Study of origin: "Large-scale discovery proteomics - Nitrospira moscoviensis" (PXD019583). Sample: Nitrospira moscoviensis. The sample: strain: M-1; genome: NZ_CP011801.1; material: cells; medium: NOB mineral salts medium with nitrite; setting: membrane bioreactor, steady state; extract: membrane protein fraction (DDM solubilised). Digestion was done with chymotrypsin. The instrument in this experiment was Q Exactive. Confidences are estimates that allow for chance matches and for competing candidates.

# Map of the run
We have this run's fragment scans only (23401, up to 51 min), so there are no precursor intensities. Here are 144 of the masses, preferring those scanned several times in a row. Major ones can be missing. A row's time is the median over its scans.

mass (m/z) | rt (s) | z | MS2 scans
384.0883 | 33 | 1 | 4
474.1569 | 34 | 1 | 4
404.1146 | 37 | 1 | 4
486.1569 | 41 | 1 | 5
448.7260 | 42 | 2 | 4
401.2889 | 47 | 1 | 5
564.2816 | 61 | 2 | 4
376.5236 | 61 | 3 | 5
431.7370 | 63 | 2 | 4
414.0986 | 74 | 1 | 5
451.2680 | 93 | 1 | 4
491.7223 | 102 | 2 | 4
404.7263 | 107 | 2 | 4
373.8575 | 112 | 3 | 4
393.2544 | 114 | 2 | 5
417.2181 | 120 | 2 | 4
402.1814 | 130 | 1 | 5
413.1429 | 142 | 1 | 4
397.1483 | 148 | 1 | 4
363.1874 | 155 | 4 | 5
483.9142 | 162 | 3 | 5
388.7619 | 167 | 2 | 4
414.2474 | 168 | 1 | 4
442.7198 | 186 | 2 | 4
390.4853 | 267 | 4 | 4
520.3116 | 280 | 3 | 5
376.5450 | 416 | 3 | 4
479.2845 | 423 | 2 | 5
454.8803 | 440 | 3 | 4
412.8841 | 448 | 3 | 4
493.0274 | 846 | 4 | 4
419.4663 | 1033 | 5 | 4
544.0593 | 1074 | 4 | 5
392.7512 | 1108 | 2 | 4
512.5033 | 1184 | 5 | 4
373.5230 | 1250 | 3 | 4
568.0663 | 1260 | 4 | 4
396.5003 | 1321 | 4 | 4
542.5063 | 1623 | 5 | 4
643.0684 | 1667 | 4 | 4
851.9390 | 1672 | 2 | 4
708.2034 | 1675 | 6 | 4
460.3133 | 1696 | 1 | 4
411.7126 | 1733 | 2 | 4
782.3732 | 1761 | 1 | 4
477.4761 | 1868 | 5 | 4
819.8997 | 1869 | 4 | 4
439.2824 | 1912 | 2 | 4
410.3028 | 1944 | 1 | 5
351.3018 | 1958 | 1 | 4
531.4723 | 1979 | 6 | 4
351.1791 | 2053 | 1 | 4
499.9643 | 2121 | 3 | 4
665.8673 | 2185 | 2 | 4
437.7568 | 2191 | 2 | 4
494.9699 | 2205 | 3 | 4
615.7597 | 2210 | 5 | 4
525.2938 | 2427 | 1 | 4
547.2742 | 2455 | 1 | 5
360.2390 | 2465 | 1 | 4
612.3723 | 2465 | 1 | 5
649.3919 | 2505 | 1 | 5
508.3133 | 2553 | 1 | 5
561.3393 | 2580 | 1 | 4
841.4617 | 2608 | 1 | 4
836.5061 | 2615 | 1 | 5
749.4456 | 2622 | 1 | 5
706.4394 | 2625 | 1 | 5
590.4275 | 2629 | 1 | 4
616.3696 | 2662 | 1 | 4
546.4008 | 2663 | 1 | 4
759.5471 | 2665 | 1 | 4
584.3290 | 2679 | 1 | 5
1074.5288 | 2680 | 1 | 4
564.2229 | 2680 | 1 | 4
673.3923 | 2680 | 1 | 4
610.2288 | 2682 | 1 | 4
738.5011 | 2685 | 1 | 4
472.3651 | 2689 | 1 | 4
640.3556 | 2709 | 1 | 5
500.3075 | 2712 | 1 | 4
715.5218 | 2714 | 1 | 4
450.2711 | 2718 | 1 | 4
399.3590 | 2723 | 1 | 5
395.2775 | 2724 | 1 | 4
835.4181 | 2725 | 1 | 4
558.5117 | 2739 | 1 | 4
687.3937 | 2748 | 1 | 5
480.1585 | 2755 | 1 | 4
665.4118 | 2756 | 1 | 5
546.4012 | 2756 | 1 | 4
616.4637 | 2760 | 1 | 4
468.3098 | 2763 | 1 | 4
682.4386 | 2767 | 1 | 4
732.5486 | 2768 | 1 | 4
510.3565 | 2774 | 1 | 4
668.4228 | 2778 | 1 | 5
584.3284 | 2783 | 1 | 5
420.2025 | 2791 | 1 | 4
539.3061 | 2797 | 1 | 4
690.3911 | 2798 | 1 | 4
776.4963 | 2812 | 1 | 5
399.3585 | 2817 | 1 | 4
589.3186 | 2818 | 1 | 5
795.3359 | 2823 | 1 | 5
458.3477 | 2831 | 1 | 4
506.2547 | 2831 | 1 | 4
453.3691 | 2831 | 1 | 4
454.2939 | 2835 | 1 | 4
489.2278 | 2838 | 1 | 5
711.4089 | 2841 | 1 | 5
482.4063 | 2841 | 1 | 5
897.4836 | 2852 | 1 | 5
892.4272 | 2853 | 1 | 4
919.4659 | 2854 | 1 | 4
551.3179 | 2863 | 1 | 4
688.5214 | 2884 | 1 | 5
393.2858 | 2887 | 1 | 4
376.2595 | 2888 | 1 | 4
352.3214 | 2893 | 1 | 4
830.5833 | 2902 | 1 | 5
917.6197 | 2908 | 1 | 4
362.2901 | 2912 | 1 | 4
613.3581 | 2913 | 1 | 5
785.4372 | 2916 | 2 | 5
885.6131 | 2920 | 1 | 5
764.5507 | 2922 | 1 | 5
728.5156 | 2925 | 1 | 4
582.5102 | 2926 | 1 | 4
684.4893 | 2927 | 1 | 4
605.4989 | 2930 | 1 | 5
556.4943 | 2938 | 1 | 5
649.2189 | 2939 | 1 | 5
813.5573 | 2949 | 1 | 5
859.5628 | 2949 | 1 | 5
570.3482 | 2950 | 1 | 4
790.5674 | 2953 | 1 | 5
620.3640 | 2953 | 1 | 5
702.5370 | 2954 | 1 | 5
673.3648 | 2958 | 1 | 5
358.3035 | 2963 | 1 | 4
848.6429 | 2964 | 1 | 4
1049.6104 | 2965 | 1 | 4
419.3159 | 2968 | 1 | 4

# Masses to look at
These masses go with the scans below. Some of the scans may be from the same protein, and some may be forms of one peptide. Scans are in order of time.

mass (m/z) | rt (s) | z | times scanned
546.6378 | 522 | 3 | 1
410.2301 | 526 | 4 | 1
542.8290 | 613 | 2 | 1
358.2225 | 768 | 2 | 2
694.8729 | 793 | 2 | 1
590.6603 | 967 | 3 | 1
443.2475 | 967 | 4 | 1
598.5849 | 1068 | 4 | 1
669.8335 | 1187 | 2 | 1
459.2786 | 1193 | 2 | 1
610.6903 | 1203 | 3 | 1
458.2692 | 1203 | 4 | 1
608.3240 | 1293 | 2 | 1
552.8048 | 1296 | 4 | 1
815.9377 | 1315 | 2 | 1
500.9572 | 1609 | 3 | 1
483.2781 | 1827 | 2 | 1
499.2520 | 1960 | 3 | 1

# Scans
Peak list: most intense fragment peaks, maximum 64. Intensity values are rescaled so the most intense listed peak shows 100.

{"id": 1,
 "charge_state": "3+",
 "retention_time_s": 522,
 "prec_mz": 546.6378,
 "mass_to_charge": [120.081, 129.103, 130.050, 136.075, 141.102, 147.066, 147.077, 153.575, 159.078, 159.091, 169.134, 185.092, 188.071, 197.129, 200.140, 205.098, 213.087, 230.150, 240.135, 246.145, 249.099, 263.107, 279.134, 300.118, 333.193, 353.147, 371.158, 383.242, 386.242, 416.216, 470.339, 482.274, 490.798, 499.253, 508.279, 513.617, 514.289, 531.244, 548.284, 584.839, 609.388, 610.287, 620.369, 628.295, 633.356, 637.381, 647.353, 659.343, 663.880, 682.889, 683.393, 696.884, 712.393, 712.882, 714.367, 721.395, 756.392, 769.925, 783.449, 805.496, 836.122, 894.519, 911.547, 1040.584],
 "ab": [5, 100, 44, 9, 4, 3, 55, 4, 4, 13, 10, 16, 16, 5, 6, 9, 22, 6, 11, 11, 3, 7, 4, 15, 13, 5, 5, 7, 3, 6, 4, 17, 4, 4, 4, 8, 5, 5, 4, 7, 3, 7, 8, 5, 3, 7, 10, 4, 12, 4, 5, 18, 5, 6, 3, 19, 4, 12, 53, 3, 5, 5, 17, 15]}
Marked peaks:
m/z 130.050: y1-NH3
m/z 147.077: y1
m/z 159.078: int. SA
m/z 169.134: a2
m/z 185.092: int. PD-CO
m/z 197.129: b2
m/z 200.140: int. AK
m/z 213.087: int. PD
m/z 246.145: y2
m/z 300.118: int. PDS
m/z 371.158: int. PDSA
m/z 386.242: int. KEK
m/z 416.216: int. SAKE
m/z 499.253: int. PDSAK
m/z 513.617: y14+++
m/z 584.839: y10++
m/z 620.369: y11++
m/z 628.295: int. PDSAKE
m/z 637.381: int. PQRGVV
m/z 647.353: b12++
m/z 663.880: y12++
m/z 696.884: b13++
m/z 712.393: y13-H2O++
m/z 712.882: y13-NH3++
m/z 721.395: y13++
m/z 769.925: y14++
m/z 783.449: y7
m/z 894.519: y8-NH3
m/z 911.547: y8
m/z 1040.584: y9
Interpretation: VPDSAKEKPQRGVVQ
Estimated confidence: near certain, 99%
Competing matches: none
Source protein: Co-chaperonin GroES (groS, A0A0K2GAU8)

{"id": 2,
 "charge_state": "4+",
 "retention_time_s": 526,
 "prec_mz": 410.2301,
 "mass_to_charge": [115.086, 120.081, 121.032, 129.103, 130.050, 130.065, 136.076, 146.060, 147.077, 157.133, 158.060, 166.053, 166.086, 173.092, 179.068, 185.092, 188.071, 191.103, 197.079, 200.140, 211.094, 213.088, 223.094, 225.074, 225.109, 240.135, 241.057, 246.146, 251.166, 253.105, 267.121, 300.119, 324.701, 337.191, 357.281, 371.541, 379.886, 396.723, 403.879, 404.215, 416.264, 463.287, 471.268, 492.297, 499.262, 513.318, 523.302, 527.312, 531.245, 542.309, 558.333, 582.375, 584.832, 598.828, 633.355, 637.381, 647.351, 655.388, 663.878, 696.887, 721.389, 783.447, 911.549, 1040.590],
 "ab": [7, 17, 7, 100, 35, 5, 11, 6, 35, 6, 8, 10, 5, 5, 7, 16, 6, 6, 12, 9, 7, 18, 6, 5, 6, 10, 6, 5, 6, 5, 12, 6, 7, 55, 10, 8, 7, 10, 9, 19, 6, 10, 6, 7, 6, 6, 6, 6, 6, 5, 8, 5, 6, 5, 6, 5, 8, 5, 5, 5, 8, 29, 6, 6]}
The same neutral mass as scan 1, in a different charge state and at about the same time. The peaks in common include scan 1's y1, y2, y7, y8, y9, y10++, y12++ and y13++.
Marked peaks:
m/z 130.050: y1-NH3
m/z 147.077: y1
m/z 246.146: y2
m/z 300.119: int. PDS
m/z 558.333: y5
m/z 584.832: y10++
m/z 637.381: int. PQRGVV
m/z 647.351: b12++
m/z 663.878: y12++
m/z 696.887: b13++
m/z 721.389: y13++
m/z 783.447: y7
m/z 911.549: y8
m/z 1040.590: y9
Interpretation: VPDSAKEKPQRGVVQ
Estimated confidence: near certain, 99%
Competing matches: none
Source protein: Co-chaperonin GroES (groS, A0A0K2GAU8)

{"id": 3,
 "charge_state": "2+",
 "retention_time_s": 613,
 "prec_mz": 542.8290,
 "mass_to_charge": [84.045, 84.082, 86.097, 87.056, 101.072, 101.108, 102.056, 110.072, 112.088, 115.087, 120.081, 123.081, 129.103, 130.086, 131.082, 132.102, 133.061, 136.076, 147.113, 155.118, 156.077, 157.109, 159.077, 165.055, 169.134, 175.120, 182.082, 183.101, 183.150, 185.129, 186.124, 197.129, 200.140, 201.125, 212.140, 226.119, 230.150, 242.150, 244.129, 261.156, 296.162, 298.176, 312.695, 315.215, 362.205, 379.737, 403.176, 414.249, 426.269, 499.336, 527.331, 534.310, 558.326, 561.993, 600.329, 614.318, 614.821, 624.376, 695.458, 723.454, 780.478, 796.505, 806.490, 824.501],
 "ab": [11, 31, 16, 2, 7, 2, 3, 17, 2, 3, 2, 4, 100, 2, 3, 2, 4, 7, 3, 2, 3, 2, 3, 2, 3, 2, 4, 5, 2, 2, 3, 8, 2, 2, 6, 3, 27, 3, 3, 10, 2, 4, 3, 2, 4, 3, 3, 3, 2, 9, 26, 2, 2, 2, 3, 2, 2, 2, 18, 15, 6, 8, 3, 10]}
Marked peaks:
m/z 84.082: K-NH3 immonium
m/z 86.097: L/I immonium
m/z 87.056: N immonium
m/z 101.108: K immonium
m/z 112.088: R-NH3 immonium
m/z 133.061: y1
m/z 244.129: y2-NH3
m/z 261.156: y2
m/z 298.176: int. PVT
m/z 312.695: b6++
m/z 362.205: y3
m/z 414.249: b4
m/z 426.269: int. PVTK
m/z 499.336: a5
m/z 527.331: b5
m/z 534.310: parent-NH3++
m/z 558.326: y5
m/z 695.458: a7
m/z 723.454: b7
m/z 796.505: a8
m/z 806.490: b8-H2O
m/z 824.501: b8
Interpretation: RISGIPVTKN
Estimated confidence: near certain, 99%
Competing matches: none
Source protein: Inosine-5'-monophosphate dehydrogenase (guaB, A0A0K2G9X3)

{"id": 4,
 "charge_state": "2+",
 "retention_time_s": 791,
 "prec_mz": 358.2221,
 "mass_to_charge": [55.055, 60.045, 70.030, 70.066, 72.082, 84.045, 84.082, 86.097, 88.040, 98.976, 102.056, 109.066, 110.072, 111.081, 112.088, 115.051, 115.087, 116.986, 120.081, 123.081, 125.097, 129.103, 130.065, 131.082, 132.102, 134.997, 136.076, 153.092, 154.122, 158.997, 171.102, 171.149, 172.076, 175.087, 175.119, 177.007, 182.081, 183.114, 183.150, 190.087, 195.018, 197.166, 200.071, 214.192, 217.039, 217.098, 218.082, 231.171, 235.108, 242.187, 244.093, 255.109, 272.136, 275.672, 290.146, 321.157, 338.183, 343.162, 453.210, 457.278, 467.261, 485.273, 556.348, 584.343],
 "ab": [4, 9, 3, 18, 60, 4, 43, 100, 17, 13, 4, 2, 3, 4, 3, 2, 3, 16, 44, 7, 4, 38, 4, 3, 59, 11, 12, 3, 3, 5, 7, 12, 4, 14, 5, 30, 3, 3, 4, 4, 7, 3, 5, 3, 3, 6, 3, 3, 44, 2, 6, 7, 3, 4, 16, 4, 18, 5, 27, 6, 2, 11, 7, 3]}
Marked peaks: no assignments
Interpretation: no peptide assigned

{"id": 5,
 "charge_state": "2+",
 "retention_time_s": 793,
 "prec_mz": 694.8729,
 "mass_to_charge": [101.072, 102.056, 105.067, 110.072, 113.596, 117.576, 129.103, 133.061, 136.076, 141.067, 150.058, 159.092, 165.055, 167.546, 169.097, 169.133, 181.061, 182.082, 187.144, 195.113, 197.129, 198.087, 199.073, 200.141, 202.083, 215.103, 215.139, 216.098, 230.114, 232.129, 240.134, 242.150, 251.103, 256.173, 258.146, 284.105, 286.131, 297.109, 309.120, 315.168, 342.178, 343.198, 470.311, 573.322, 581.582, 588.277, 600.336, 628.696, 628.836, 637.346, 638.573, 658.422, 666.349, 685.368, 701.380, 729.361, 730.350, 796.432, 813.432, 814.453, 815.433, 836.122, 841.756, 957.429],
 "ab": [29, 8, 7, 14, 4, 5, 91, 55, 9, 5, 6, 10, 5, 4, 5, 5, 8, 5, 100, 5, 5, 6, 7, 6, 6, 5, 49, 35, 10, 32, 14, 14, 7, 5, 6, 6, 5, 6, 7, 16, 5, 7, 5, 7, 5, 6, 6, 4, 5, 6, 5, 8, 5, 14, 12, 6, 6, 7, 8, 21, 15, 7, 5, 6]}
Marked peaks:
m/z 101.072: Q immonium
m/z 102.056: E immonium
m/z 133.061: y1
m/z 187.144: a2
m/z 197.129: b2-H2O
m/z 215.103: y2-NH3
m/z 215.139: b2
m/z 232.129: y2
m/z 315.168: int. SQV
m/z 342.178: y3-H2O
m/z 343.198: int. TQL
m/z 573.322: b5
m/z 628.836: b11++
m/z 701.380: b6
m/z 814.453: b7
Interpretation: TLEKTQLQSQVN
Estimated confidence: near certain, 99%
Competing matches: none
Source protein: Putative Murein lipoprotein (Modular protein) (NITMOv2_2049, A0A0K2GBY7)

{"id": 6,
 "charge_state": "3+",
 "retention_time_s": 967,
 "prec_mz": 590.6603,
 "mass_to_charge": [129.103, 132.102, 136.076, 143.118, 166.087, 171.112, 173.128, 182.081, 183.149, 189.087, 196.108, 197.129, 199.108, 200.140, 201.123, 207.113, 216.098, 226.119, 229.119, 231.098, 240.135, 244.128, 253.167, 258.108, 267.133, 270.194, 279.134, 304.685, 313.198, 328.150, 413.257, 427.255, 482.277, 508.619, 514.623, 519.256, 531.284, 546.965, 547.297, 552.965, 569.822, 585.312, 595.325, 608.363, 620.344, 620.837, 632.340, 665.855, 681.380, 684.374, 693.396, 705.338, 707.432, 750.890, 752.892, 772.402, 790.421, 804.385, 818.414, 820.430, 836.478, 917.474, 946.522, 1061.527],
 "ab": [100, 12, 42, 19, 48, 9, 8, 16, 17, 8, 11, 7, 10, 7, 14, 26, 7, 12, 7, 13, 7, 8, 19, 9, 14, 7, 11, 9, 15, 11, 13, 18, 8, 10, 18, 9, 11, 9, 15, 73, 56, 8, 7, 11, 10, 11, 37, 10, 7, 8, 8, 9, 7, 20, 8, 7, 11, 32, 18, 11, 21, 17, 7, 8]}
Marked peaks:
m/z 132.102: y1
m/z 229.119: y2-H2O
m/z 253.167: b2-NH3
m/z 270.194: b2
m/z 304.685: b5-NH3++
m/z 313.198: b5++
m/z 427.255: b7++
m/z 531.284: y4
m/z 552.965: y14+++
m/z 569.822: b10++
m/z 608.363: b5-NH3
m/z 620.344: b11++
m/z 632.340: y5
m/z 684.374: b12++
m/z 707.432: b6-NH3
m/z 750.890: y13++
m/z 804.385: y7
m/z 820.430: y14-NH3++
m/z 836.478: b7-NH3
m/z 917.474: y8
Interpretation: IRQARVELGDTQRDL
Estimated confidence: near certain, 99%
Competing matches: none
Source protein: Putative Cell division protein DivIVA (NITMOv2_0633, A0A0K2G888)

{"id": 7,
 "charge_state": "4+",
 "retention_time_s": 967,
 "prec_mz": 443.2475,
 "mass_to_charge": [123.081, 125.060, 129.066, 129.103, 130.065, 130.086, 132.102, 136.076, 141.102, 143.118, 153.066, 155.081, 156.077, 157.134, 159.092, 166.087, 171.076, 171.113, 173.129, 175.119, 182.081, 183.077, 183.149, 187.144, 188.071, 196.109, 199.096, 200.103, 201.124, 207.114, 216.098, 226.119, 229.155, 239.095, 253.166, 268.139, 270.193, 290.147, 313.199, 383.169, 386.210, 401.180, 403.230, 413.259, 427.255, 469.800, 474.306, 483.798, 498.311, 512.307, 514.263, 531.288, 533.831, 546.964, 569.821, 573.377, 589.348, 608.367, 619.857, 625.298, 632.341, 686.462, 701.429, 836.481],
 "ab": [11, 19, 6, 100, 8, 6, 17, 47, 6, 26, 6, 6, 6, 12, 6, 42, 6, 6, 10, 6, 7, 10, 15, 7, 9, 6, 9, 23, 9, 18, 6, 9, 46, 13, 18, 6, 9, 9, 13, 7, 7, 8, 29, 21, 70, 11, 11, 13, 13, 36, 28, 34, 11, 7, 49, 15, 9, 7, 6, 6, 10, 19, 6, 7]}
Same neutral mass as scan 6, in a different charge state and at about the same time. Recurring here: scan 6's b2, b5++, b7++, b10++, y1, y4 and y5.
Marked peaks:
m/z 132.102: y1
m/z 253.166: b2-NH3
m/z 270.193: b2
m/z 313.199: b5++
m/z 403.230: y3
m/z 427.255: b7++
m/z 483.798: b8++
m/z 512.307: b9++
m/z 514.263: y4-NH3
m/z 531.288: y4
m/z 546.964: b14+++
m/z 569.821: b10++
m/z 608.367: b5-NH3
m/z 632.341: y5
m/z 836.481: b7-NH3
Interpretation: IRQARVELGDTQRDL
Estimated confidence: near certain, 99%
Competing matches: none
Source protein: Putative Cell division protein DivIVA (NITMOv2_0633, A0A0K2G888)

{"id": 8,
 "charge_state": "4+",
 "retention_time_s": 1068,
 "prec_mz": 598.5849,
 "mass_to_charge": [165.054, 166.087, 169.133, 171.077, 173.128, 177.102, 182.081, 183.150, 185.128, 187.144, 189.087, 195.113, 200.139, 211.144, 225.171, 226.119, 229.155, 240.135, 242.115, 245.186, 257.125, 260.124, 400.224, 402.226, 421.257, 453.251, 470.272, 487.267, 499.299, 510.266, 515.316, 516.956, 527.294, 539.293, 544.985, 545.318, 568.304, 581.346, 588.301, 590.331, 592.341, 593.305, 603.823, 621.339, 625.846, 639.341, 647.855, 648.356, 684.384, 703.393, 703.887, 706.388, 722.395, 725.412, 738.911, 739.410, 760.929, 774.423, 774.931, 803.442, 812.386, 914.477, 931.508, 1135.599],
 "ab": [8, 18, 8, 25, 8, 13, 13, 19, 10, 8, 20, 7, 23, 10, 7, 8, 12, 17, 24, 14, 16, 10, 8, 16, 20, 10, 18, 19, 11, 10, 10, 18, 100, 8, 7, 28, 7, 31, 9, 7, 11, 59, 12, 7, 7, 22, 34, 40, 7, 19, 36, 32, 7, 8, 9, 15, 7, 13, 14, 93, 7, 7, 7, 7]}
Marked peaks:
m/z 166.087: y1
m/z 171.077: b2-H2O
m/z 189.087: b2
m/z 242.115: b3-H2O
m/z 260.124: b3
m/z 400.224: int. AAKE
m/z 402.226: y7++
m/z 421.257: y3
m/z 539.293: int. PLGDR
m/z 568.304: y10++
m/z 588.301: b6
m/z 593.305: y5
m/z 706.388: y6
m/z 722.395: b14-NH3++
m/z 774.423: y14++
m/z 774.931: y14++ 13C
m/z 803.442: y7
m/z 914.477: y8-NH3
m/z 931.508: y8
m/z 1135.599: y10
Interpretation: STAAKEKKNVAKGFQPLGDRVF
Estimated confidence: near certain, 99%
Competing matches: none
Source protein: Co-chaperonin GroES (groS, A0A0K2GAU8)

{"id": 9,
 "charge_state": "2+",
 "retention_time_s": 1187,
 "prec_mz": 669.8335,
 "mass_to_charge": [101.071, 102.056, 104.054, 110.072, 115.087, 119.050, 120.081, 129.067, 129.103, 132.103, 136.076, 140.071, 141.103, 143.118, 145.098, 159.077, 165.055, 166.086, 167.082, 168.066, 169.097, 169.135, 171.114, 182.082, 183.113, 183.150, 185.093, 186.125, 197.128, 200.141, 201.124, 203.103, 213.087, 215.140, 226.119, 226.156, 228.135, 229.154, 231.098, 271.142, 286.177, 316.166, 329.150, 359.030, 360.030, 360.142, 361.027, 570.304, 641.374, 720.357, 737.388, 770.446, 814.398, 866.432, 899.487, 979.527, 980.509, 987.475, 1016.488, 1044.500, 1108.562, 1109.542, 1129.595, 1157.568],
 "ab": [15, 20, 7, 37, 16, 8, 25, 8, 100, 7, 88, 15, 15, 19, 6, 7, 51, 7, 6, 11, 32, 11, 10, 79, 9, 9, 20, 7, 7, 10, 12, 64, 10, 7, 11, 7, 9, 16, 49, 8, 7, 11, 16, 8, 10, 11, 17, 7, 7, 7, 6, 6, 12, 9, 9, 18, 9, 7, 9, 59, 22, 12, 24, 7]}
Marked peaks:
m/z 102.056: E immonium
m/z 136.076: Y immonium
m/z 182.082: y1
m/z 203.103: a2
m/z 213.087: b2-H2O
m/z 228.135: int. GGI
m/z 231.098: b2
m/z 360.142: b3
m/z 720.357: y7-NH3
m/z 737.388: y7
m/z 866.432: y8
m/z 979.527: y9
m/z 987.475: b9
m/z 1044.500: b10
m/z 1108.562: y10
m/z 1157.568: b11
Interpretation: TEELERTAGGIY
Estimated confidence: near certain, 99%
Competing matches: none
Source protein: Co-chaperonin GroES (groS, A0A0K2GAU8)

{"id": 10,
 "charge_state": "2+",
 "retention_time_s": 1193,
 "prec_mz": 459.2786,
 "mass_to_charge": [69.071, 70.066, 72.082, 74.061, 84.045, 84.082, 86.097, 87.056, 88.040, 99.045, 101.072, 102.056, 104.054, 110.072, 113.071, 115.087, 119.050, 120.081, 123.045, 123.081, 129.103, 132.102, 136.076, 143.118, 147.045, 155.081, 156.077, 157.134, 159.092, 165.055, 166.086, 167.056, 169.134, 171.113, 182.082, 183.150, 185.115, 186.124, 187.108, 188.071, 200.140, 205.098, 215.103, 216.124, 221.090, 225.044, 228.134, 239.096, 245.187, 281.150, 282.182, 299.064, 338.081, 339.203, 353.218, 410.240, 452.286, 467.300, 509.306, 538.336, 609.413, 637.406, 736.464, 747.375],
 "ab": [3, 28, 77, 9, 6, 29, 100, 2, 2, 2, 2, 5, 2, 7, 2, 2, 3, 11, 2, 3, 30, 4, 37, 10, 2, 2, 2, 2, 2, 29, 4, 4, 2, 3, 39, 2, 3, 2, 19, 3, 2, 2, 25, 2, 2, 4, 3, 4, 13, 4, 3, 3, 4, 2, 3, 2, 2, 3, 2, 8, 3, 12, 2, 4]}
Marked peaks:
m/z 70.066: P immonium
m/z 72.082: V immonium
m/z 84.082: K-NH3 immonium
m/z 86.097: L/I immonium
m/z 136.076: Y immonium
m/z 143.118: int. AV-CO
m/z 155.081: int. GP
m/z 171.113: int. AV
m/z 182.082: y1
m/z 186.124: b2
m/z 281.150: y2
m/z 282.182: int. PLA
m/z 339.203: int. GPLA
m/z 353.218: int. PLAA
m/z 452.286: int. PLAAV
m/z 467.300: b5
m/z 538.336: b6
m/z 609.413: a7
m/z 637.406: b7
Interpretation: KGPLAAVVY
Estimated confidence: very likely, 90%
Competing matches: none
Source protein: Inosine-5'-monophosphate dehydrogenase (guaB, A0A0K2G9X3)

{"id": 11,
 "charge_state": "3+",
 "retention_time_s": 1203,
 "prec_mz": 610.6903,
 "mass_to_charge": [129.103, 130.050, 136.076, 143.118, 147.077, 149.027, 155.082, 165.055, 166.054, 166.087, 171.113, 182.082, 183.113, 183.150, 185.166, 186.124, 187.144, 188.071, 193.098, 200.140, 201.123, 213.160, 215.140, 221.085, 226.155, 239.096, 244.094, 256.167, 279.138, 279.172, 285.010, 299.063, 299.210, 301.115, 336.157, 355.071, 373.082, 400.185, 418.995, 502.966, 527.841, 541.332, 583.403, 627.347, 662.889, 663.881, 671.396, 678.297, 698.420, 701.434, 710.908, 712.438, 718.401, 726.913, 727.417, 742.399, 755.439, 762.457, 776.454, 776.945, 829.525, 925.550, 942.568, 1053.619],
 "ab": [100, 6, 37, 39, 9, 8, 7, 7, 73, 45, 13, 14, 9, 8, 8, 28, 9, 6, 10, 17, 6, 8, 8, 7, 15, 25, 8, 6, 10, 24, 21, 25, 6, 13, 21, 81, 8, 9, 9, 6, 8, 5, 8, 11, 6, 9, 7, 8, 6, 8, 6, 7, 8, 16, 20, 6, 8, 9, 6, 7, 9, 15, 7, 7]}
Marked peaks:
m/z 143.118: a2
m/z 166.087: y1
m/z 171.113: b2
m/z 200.140: a3
m/z 279.172: y2
m/z 301.115: int. GDQ
m/z 400.185: int. VGDQ
m/z 583.403: b6
m/z 662.889: b13++
m/z 712.438: b7
m/z 718.401: b14-NH3++
m/z 726.913: b14++
m/z 727.417: b14++ 13C
m/z 776.454: b15++
m/z 925.550: b9
Interpretation: AVGKKVENVKVGDQVLF
Estimated confidence: near certain, 99%
Competing matches: none
Source protein: Co-chaperonin GroES (groS, A0A0K2GAU8)

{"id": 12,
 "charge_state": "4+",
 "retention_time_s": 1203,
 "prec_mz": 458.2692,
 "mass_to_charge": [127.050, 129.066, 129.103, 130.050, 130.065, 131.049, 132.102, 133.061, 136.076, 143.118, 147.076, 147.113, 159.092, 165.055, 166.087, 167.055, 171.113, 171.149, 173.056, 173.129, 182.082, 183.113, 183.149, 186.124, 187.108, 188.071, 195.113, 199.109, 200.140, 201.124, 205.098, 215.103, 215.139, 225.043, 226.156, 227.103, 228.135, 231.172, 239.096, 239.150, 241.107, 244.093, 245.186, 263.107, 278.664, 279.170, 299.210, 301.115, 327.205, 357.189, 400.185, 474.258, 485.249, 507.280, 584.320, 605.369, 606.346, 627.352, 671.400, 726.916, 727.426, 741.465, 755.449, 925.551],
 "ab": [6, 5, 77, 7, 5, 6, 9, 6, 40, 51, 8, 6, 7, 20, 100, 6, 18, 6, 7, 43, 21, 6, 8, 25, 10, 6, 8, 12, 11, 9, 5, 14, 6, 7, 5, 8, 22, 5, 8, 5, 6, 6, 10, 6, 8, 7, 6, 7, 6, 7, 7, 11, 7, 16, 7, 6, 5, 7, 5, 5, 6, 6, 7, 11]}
Same neutral mass as scan 11, in a different charge state and at about the same time. Recurring here: that scan's b2, b9, b14++, y1 and y2.
Marked peaks:
m/z 143.118: a2
m/z 166.087: y1
m/z 171.113: b2
m/z 200.140: a3
m/z 228.135: b3
m/z 279.170: y2
m/z 301.115: int. GDQ
m/z 400.185: int. VGDQ
m/z 605.369: b12++
m/z 726.916: b14++
m/z 925.551: b9
Interpretation: AVGKKVENVKVGDQVLF
Estimated confidence: very likely, 90%
Competing matches: none
Source protein: Co-chaperonin GroES (groS, A0A0K2GAU8)

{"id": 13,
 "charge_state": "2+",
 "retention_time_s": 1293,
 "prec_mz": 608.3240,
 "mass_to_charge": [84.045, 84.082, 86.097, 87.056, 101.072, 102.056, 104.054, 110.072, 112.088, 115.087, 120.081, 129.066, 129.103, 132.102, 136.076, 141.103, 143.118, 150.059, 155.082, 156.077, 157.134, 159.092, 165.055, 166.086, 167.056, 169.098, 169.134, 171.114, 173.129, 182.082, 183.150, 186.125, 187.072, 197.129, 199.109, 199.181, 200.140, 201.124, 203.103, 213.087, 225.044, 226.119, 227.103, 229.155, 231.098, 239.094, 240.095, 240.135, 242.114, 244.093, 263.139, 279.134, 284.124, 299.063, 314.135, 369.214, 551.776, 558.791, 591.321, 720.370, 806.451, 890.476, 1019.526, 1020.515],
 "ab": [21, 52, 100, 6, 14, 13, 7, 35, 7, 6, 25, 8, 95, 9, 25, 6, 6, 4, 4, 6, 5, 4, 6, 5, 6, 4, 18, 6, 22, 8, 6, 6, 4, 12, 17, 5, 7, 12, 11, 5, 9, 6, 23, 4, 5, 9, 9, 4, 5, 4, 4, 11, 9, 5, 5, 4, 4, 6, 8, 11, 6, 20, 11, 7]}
Marked peaks:
m/z 84.045: E-H2O immonium
m/z 86.097: L/I immonium
m/z 102.056: E immonium
m/z 112.088: R-NH3 immonium
m/z 136.076: Y immonium
m/z 169.134: a2
m/z 182.082: y1
m/z 197.129: b2
m/z 279.134: y2
m/z 284.124: int. PEG
m/z 558.791: y10++
m/z 591.321: y5
m/z 720.370: y6
m/z 890.476: y8
m/z 1019.526: y9
Interpretation: VPEGIEGRVPY
Estimated confidence: near certain, 99%
Competing matches: none
Source protein: Inosine-5'-monophosphate dehydrogenase (guaB, A0A0K2G9X3)

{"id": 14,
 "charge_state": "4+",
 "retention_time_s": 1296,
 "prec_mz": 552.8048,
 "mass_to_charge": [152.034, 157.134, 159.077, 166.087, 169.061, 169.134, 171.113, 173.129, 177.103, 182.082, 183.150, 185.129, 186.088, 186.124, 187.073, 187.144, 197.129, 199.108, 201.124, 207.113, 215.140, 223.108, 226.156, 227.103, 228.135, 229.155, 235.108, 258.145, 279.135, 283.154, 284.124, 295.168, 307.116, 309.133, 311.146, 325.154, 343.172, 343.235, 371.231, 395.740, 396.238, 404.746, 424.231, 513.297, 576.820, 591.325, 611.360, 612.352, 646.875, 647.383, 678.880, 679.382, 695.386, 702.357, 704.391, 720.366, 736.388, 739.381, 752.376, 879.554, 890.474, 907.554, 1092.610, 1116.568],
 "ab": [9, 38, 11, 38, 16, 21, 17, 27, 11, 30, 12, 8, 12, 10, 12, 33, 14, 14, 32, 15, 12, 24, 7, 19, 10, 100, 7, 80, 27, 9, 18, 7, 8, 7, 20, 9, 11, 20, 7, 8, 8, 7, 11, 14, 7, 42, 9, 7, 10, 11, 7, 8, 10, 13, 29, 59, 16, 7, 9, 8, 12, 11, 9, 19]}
Compared with scan 13, this peptide measures about 992.56 Da heavier. The peaks in common include that scan's y1, y2, y5, y6 and y8.
Marked peaks:
m/z 169.061: b2-NH3
m/z 182.082: y1
m/z 186.088: b2
m/z 279.135: y2
m/z 284.124: int. PEG
m/z 343.172: int. EGR
m/z 591.325: y5
m/z 702.357: y6-H2O
m/z 720.366: y6
m/z 752.376: b8
m/z 890.474: y8
m/z 1116.568: y10
Interpretation: GQGGRPAQKLVPEGIEGRVPY
Estimated confidence: very likely, 90%
Competing matches: none
Source protein: Inosine-5'-monophosphate dehydrogenase (guaB, A0A0K2G9X3)

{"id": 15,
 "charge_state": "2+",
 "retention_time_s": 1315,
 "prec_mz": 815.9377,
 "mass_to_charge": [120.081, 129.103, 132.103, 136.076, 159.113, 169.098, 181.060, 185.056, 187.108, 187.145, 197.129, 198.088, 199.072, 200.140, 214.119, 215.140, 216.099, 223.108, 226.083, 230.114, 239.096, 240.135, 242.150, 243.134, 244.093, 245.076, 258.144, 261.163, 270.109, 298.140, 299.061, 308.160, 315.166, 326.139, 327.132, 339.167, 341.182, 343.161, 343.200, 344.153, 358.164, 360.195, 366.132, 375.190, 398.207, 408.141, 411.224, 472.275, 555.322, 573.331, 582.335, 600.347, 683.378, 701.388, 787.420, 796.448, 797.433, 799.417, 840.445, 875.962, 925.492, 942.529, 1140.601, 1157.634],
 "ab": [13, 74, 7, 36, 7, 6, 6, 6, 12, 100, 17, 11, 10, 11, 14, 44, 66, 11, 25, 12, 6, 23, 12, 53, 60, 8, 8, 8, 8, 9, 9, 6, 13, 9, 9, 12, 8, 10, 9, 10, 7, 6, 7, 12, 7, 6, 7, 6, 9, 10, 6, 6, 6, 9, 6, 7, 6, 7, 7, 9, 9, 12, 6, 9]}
Against scan 5, the neutral mass is about 242.13 Da heavier. The peaks in common include scan 5's b2, b5 and b6. Moved by the same mass: that scan's y1 to 375.190 (y3 here).
Marked peaks:
m/z 132.103: y1
m/z 187.145: a2
m/z 197.129: b2-H2O
m/z 215.140: b2
m/z 243.134: y2-H2O
m/z 315.166: int. SQV
m/z 343.161: int. VNE
m/z 343.200: int. TQL
m/z 358.164: y3-NH3
m/z 375.190: y3
m/z 472.275: b4
m/z 555.322: b5-H2O
m/z 573.331: b5
m/z 683.378: b6-H2O
m/z 701.388: b6
m/z 796.448: b7-H2O
m/z 797.433: b7-NH3
m/z 925.492: b8-NH3
m/z 942.529: b8
m/z 1140.601: b10-NH3
m/z 1157.634: b10
Interpretation: TLEKTQLQSQVNEL
Estimated confidence: near certain, 99%
Competing matches: none
Source protein: Putative Murein lipoprotein (Modular protein) (NITMOv2_2049, A0A0K2GBY7)

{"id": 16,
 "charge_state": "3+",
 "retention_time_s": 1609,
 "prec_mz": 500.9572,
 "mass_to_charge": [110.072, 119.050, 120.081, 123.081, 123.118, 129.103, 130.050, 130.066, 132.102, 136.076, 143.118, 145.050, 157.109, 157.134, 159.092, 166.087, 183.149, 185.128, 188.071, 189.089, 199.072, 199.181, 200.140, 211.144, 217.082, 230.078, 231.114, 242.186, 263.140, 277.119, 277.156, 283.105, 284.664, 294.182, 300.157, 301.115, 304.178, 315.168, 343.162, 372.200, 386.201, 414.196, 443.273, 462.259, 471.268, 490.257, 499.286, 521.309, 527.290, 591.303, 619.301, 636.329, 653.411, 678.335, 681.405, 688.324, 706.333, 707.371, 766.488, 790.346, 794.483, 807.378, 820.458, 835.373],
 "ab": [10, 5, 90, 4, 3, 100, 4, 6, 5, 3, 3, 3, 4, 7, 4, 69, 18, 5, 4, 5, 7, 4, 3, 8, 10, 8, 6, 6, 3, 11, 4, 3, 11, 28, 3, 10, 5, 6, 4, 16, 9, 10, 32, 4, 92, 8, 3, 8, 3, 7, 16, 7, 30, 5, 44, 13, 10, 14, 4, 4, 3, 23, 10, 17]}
Marked peaks:
m/z 120.081: F immonium
m/z 157.134: int. IA-CO
m/z 166.087: y1
m/z 183.149: int. PI-CO
m/z 185.128: int. IA
m/z 211.144: int. PI
m/z 230.078: int. DGG
m/z 242.186: int. IK
m/z 277.156: y2-NH3
m/z 284.664: b6++
m/z 294.182: y2
m/z 300.157: int. IAD
m/z 301.115: int. ADGG
m/z 315.168: int. GTGV
m/z 343.162: int. DGGI
m/z 372.200: b4
m/z 443.273: a5
m/z 471.268: b5
m/z 521.309: y5
m/z 653.411: a7
m/z 681.405: b7
m/z 707.371: y7
m/z 794.483: b8
m/z 820.458: y8
Interpretation: RGTGVPIIADGGIKF
Estimated confidence: near certain, 99%
Competing matches: none
Source protein: Inosine-5'-monophosphate dehydrogenase (guaB, A0A0K2G9X3)

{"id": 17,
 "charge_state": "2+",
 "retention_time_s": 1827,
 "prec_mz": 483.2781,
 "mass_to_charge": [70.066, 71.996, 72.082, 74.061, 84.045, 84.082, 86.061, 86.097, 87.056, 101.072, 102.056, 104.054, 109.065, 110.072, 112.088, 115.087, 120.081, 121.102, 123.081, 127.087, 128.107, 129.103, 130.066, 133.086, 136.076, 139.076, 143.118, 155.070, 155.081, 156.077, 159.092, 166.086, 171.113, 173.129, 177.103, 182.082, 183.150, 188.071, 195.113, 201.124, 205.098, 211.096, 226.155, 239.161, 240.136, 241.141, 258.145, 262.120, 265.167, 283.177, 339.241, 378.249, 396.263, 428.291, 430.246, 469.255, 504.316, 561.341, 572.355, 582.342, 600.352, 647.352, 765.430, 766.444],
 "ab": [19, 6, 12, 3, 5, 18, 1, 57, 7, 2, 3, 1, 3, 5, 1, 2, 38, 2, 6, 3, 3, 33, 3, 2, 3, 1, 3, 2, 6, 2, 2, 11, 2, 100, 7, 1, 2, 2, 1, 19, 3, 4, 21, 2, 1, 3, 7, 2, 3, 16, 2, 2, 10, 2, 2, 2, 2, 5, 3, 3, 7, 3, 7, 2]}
Marked peaks:
m/z 70.066: P immonium
m/z 84.082: K-NH3 immonium
m/z 86.097: L/I immonium
m/z 120.081: F immonium
m/z 127.087: int. GP-CO
m/z 143.118: int. LG-CO
m/z 155.081: int. GP
m/z 166.086: y1
m/z 171.113: int. LG
m/z 173.129: a2
m/z 177.103: int. GF-CO
m/z 201.124: b2
m/z 205.098: int. GF
m/z 226.155: int. PK
m/z 240.136: b3-H2O
m/z 258.145: b3
m/z 262.120: int. GFG
m/z 283.177: int. GPK
m/z 339.241: int. PKL
m/z 396.263: int. GPKL
m/z 430.246: int. FGPK
m/z 504.316: y4
m/z 561.341: y5
m/z 765.430: y7
Interpretation: SLGFGPKLF
Estimated confidence: likely, 70%
Competing matches: anything else (long shot, 30%)
Source protein: Zinc metalloprotease (ecfE, A0A0K2GA62), if the peptide is right

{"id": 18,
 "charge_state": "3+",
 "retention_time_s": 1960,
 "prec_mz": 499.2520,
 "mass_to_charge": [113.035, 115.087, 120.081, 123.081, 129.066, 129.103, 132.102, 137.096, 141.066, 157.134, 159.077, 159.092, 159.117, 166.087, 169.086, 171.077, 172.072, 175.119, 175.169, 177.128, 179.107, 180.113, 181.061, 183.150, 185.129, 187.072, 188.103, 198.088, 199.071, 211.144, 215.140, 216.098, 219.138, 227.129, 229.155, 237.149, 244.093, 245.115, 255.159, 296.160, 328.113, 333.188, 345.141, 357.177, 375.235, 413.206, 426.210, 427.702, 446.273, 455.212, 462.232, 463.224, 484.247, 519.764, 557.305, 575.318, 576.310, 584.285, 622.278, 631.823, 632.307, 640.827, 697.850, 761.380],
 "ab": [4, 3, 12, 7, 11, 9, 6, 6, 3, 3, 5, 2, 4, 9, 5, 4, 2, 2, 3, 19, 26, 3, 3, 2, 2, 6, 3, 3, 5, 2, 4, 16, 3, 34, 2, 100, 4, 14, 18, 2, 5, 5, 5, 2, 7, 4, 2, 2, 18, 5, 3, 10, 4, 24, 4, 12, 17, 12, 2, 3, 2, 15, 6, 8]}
Marked peaks: no assignments
Interpretation: no confident match

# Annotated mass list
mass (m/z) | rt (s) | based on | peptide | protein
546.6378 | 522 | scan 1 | VPDSAKEKPQRGVVQ | groS
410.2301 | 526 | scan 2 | VPDSAKEKPQRGVVQ | groS
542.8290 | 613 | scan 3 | RISGIPVTKN | guaB
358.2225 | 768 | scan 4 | unlabelled | -
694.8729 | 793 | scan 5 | TLEKTQLQSQVN | Putative Murein lipoprotein (Modular protein) (A0A0K2GBY7)
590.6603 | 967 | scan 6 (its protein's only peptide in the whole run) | IRQARVELGDTQRDL | Putative Cell division protein DivIVA (A0A0K2G888) (rests on one peptide)
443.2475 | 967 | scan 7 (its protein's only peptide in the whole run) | IRQARVELGDTQRDL | Putative Cell division protein DivIVA (A0A0K2G888) (rests on one peptide)
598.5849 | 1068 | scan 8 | STAAKEKKNVAKGFQPLGDRVF | groS
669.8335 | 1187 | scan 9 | TEELERTAGGIY | groS
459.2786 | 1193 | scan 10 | KGPLAAVVY | guaB
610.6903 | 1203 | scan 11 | AVGKKVENVKVGDQVLF | groS
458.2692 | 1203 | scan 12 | AVGKKVENVKVGDQVLF | groS
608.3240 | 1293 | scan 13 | VPEGIEGRVPY | guaB
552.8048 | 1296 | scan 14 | GQGGRPAQKLVPEGIEGRVPY | guaB
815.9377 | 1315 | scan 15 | TLEKTQLQSQVNEL | Putative Murein lipoprotein (Modular protein) (A0A0K2GBY7)
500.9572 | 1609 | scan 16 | RGTGVPIIADGGIKF | guaB
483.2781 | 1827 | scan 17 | SLGFGPKLF (uncertain) | ecfE, if the peptide is right
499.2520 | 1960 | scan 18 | unlabelled | -

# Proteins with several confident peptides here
- Scans 1, 2, 8, 9, 11 and 12: 4 peptides of Co-chaperonin GroES (groS, A0A0K2GAU8). These scans cover residues 2-23 and 27-70 of its 99 residues.
- Scans 3, 10, 13, 14 and 16: 5 peptides of Inosine-5'-monophosphate dehydrogenase (guaB, A0A0K2G9X3). These scans cover residues 118-127, 328-342 and 402-431 of its 488 residues.
- Scans 5 and 15: 2 peptides of Putative Murein lipoprotein (Modular protein) (NITMOv2_2049, A0A0K2GBY7). These scans cover residues 48-61 of its 135 residues.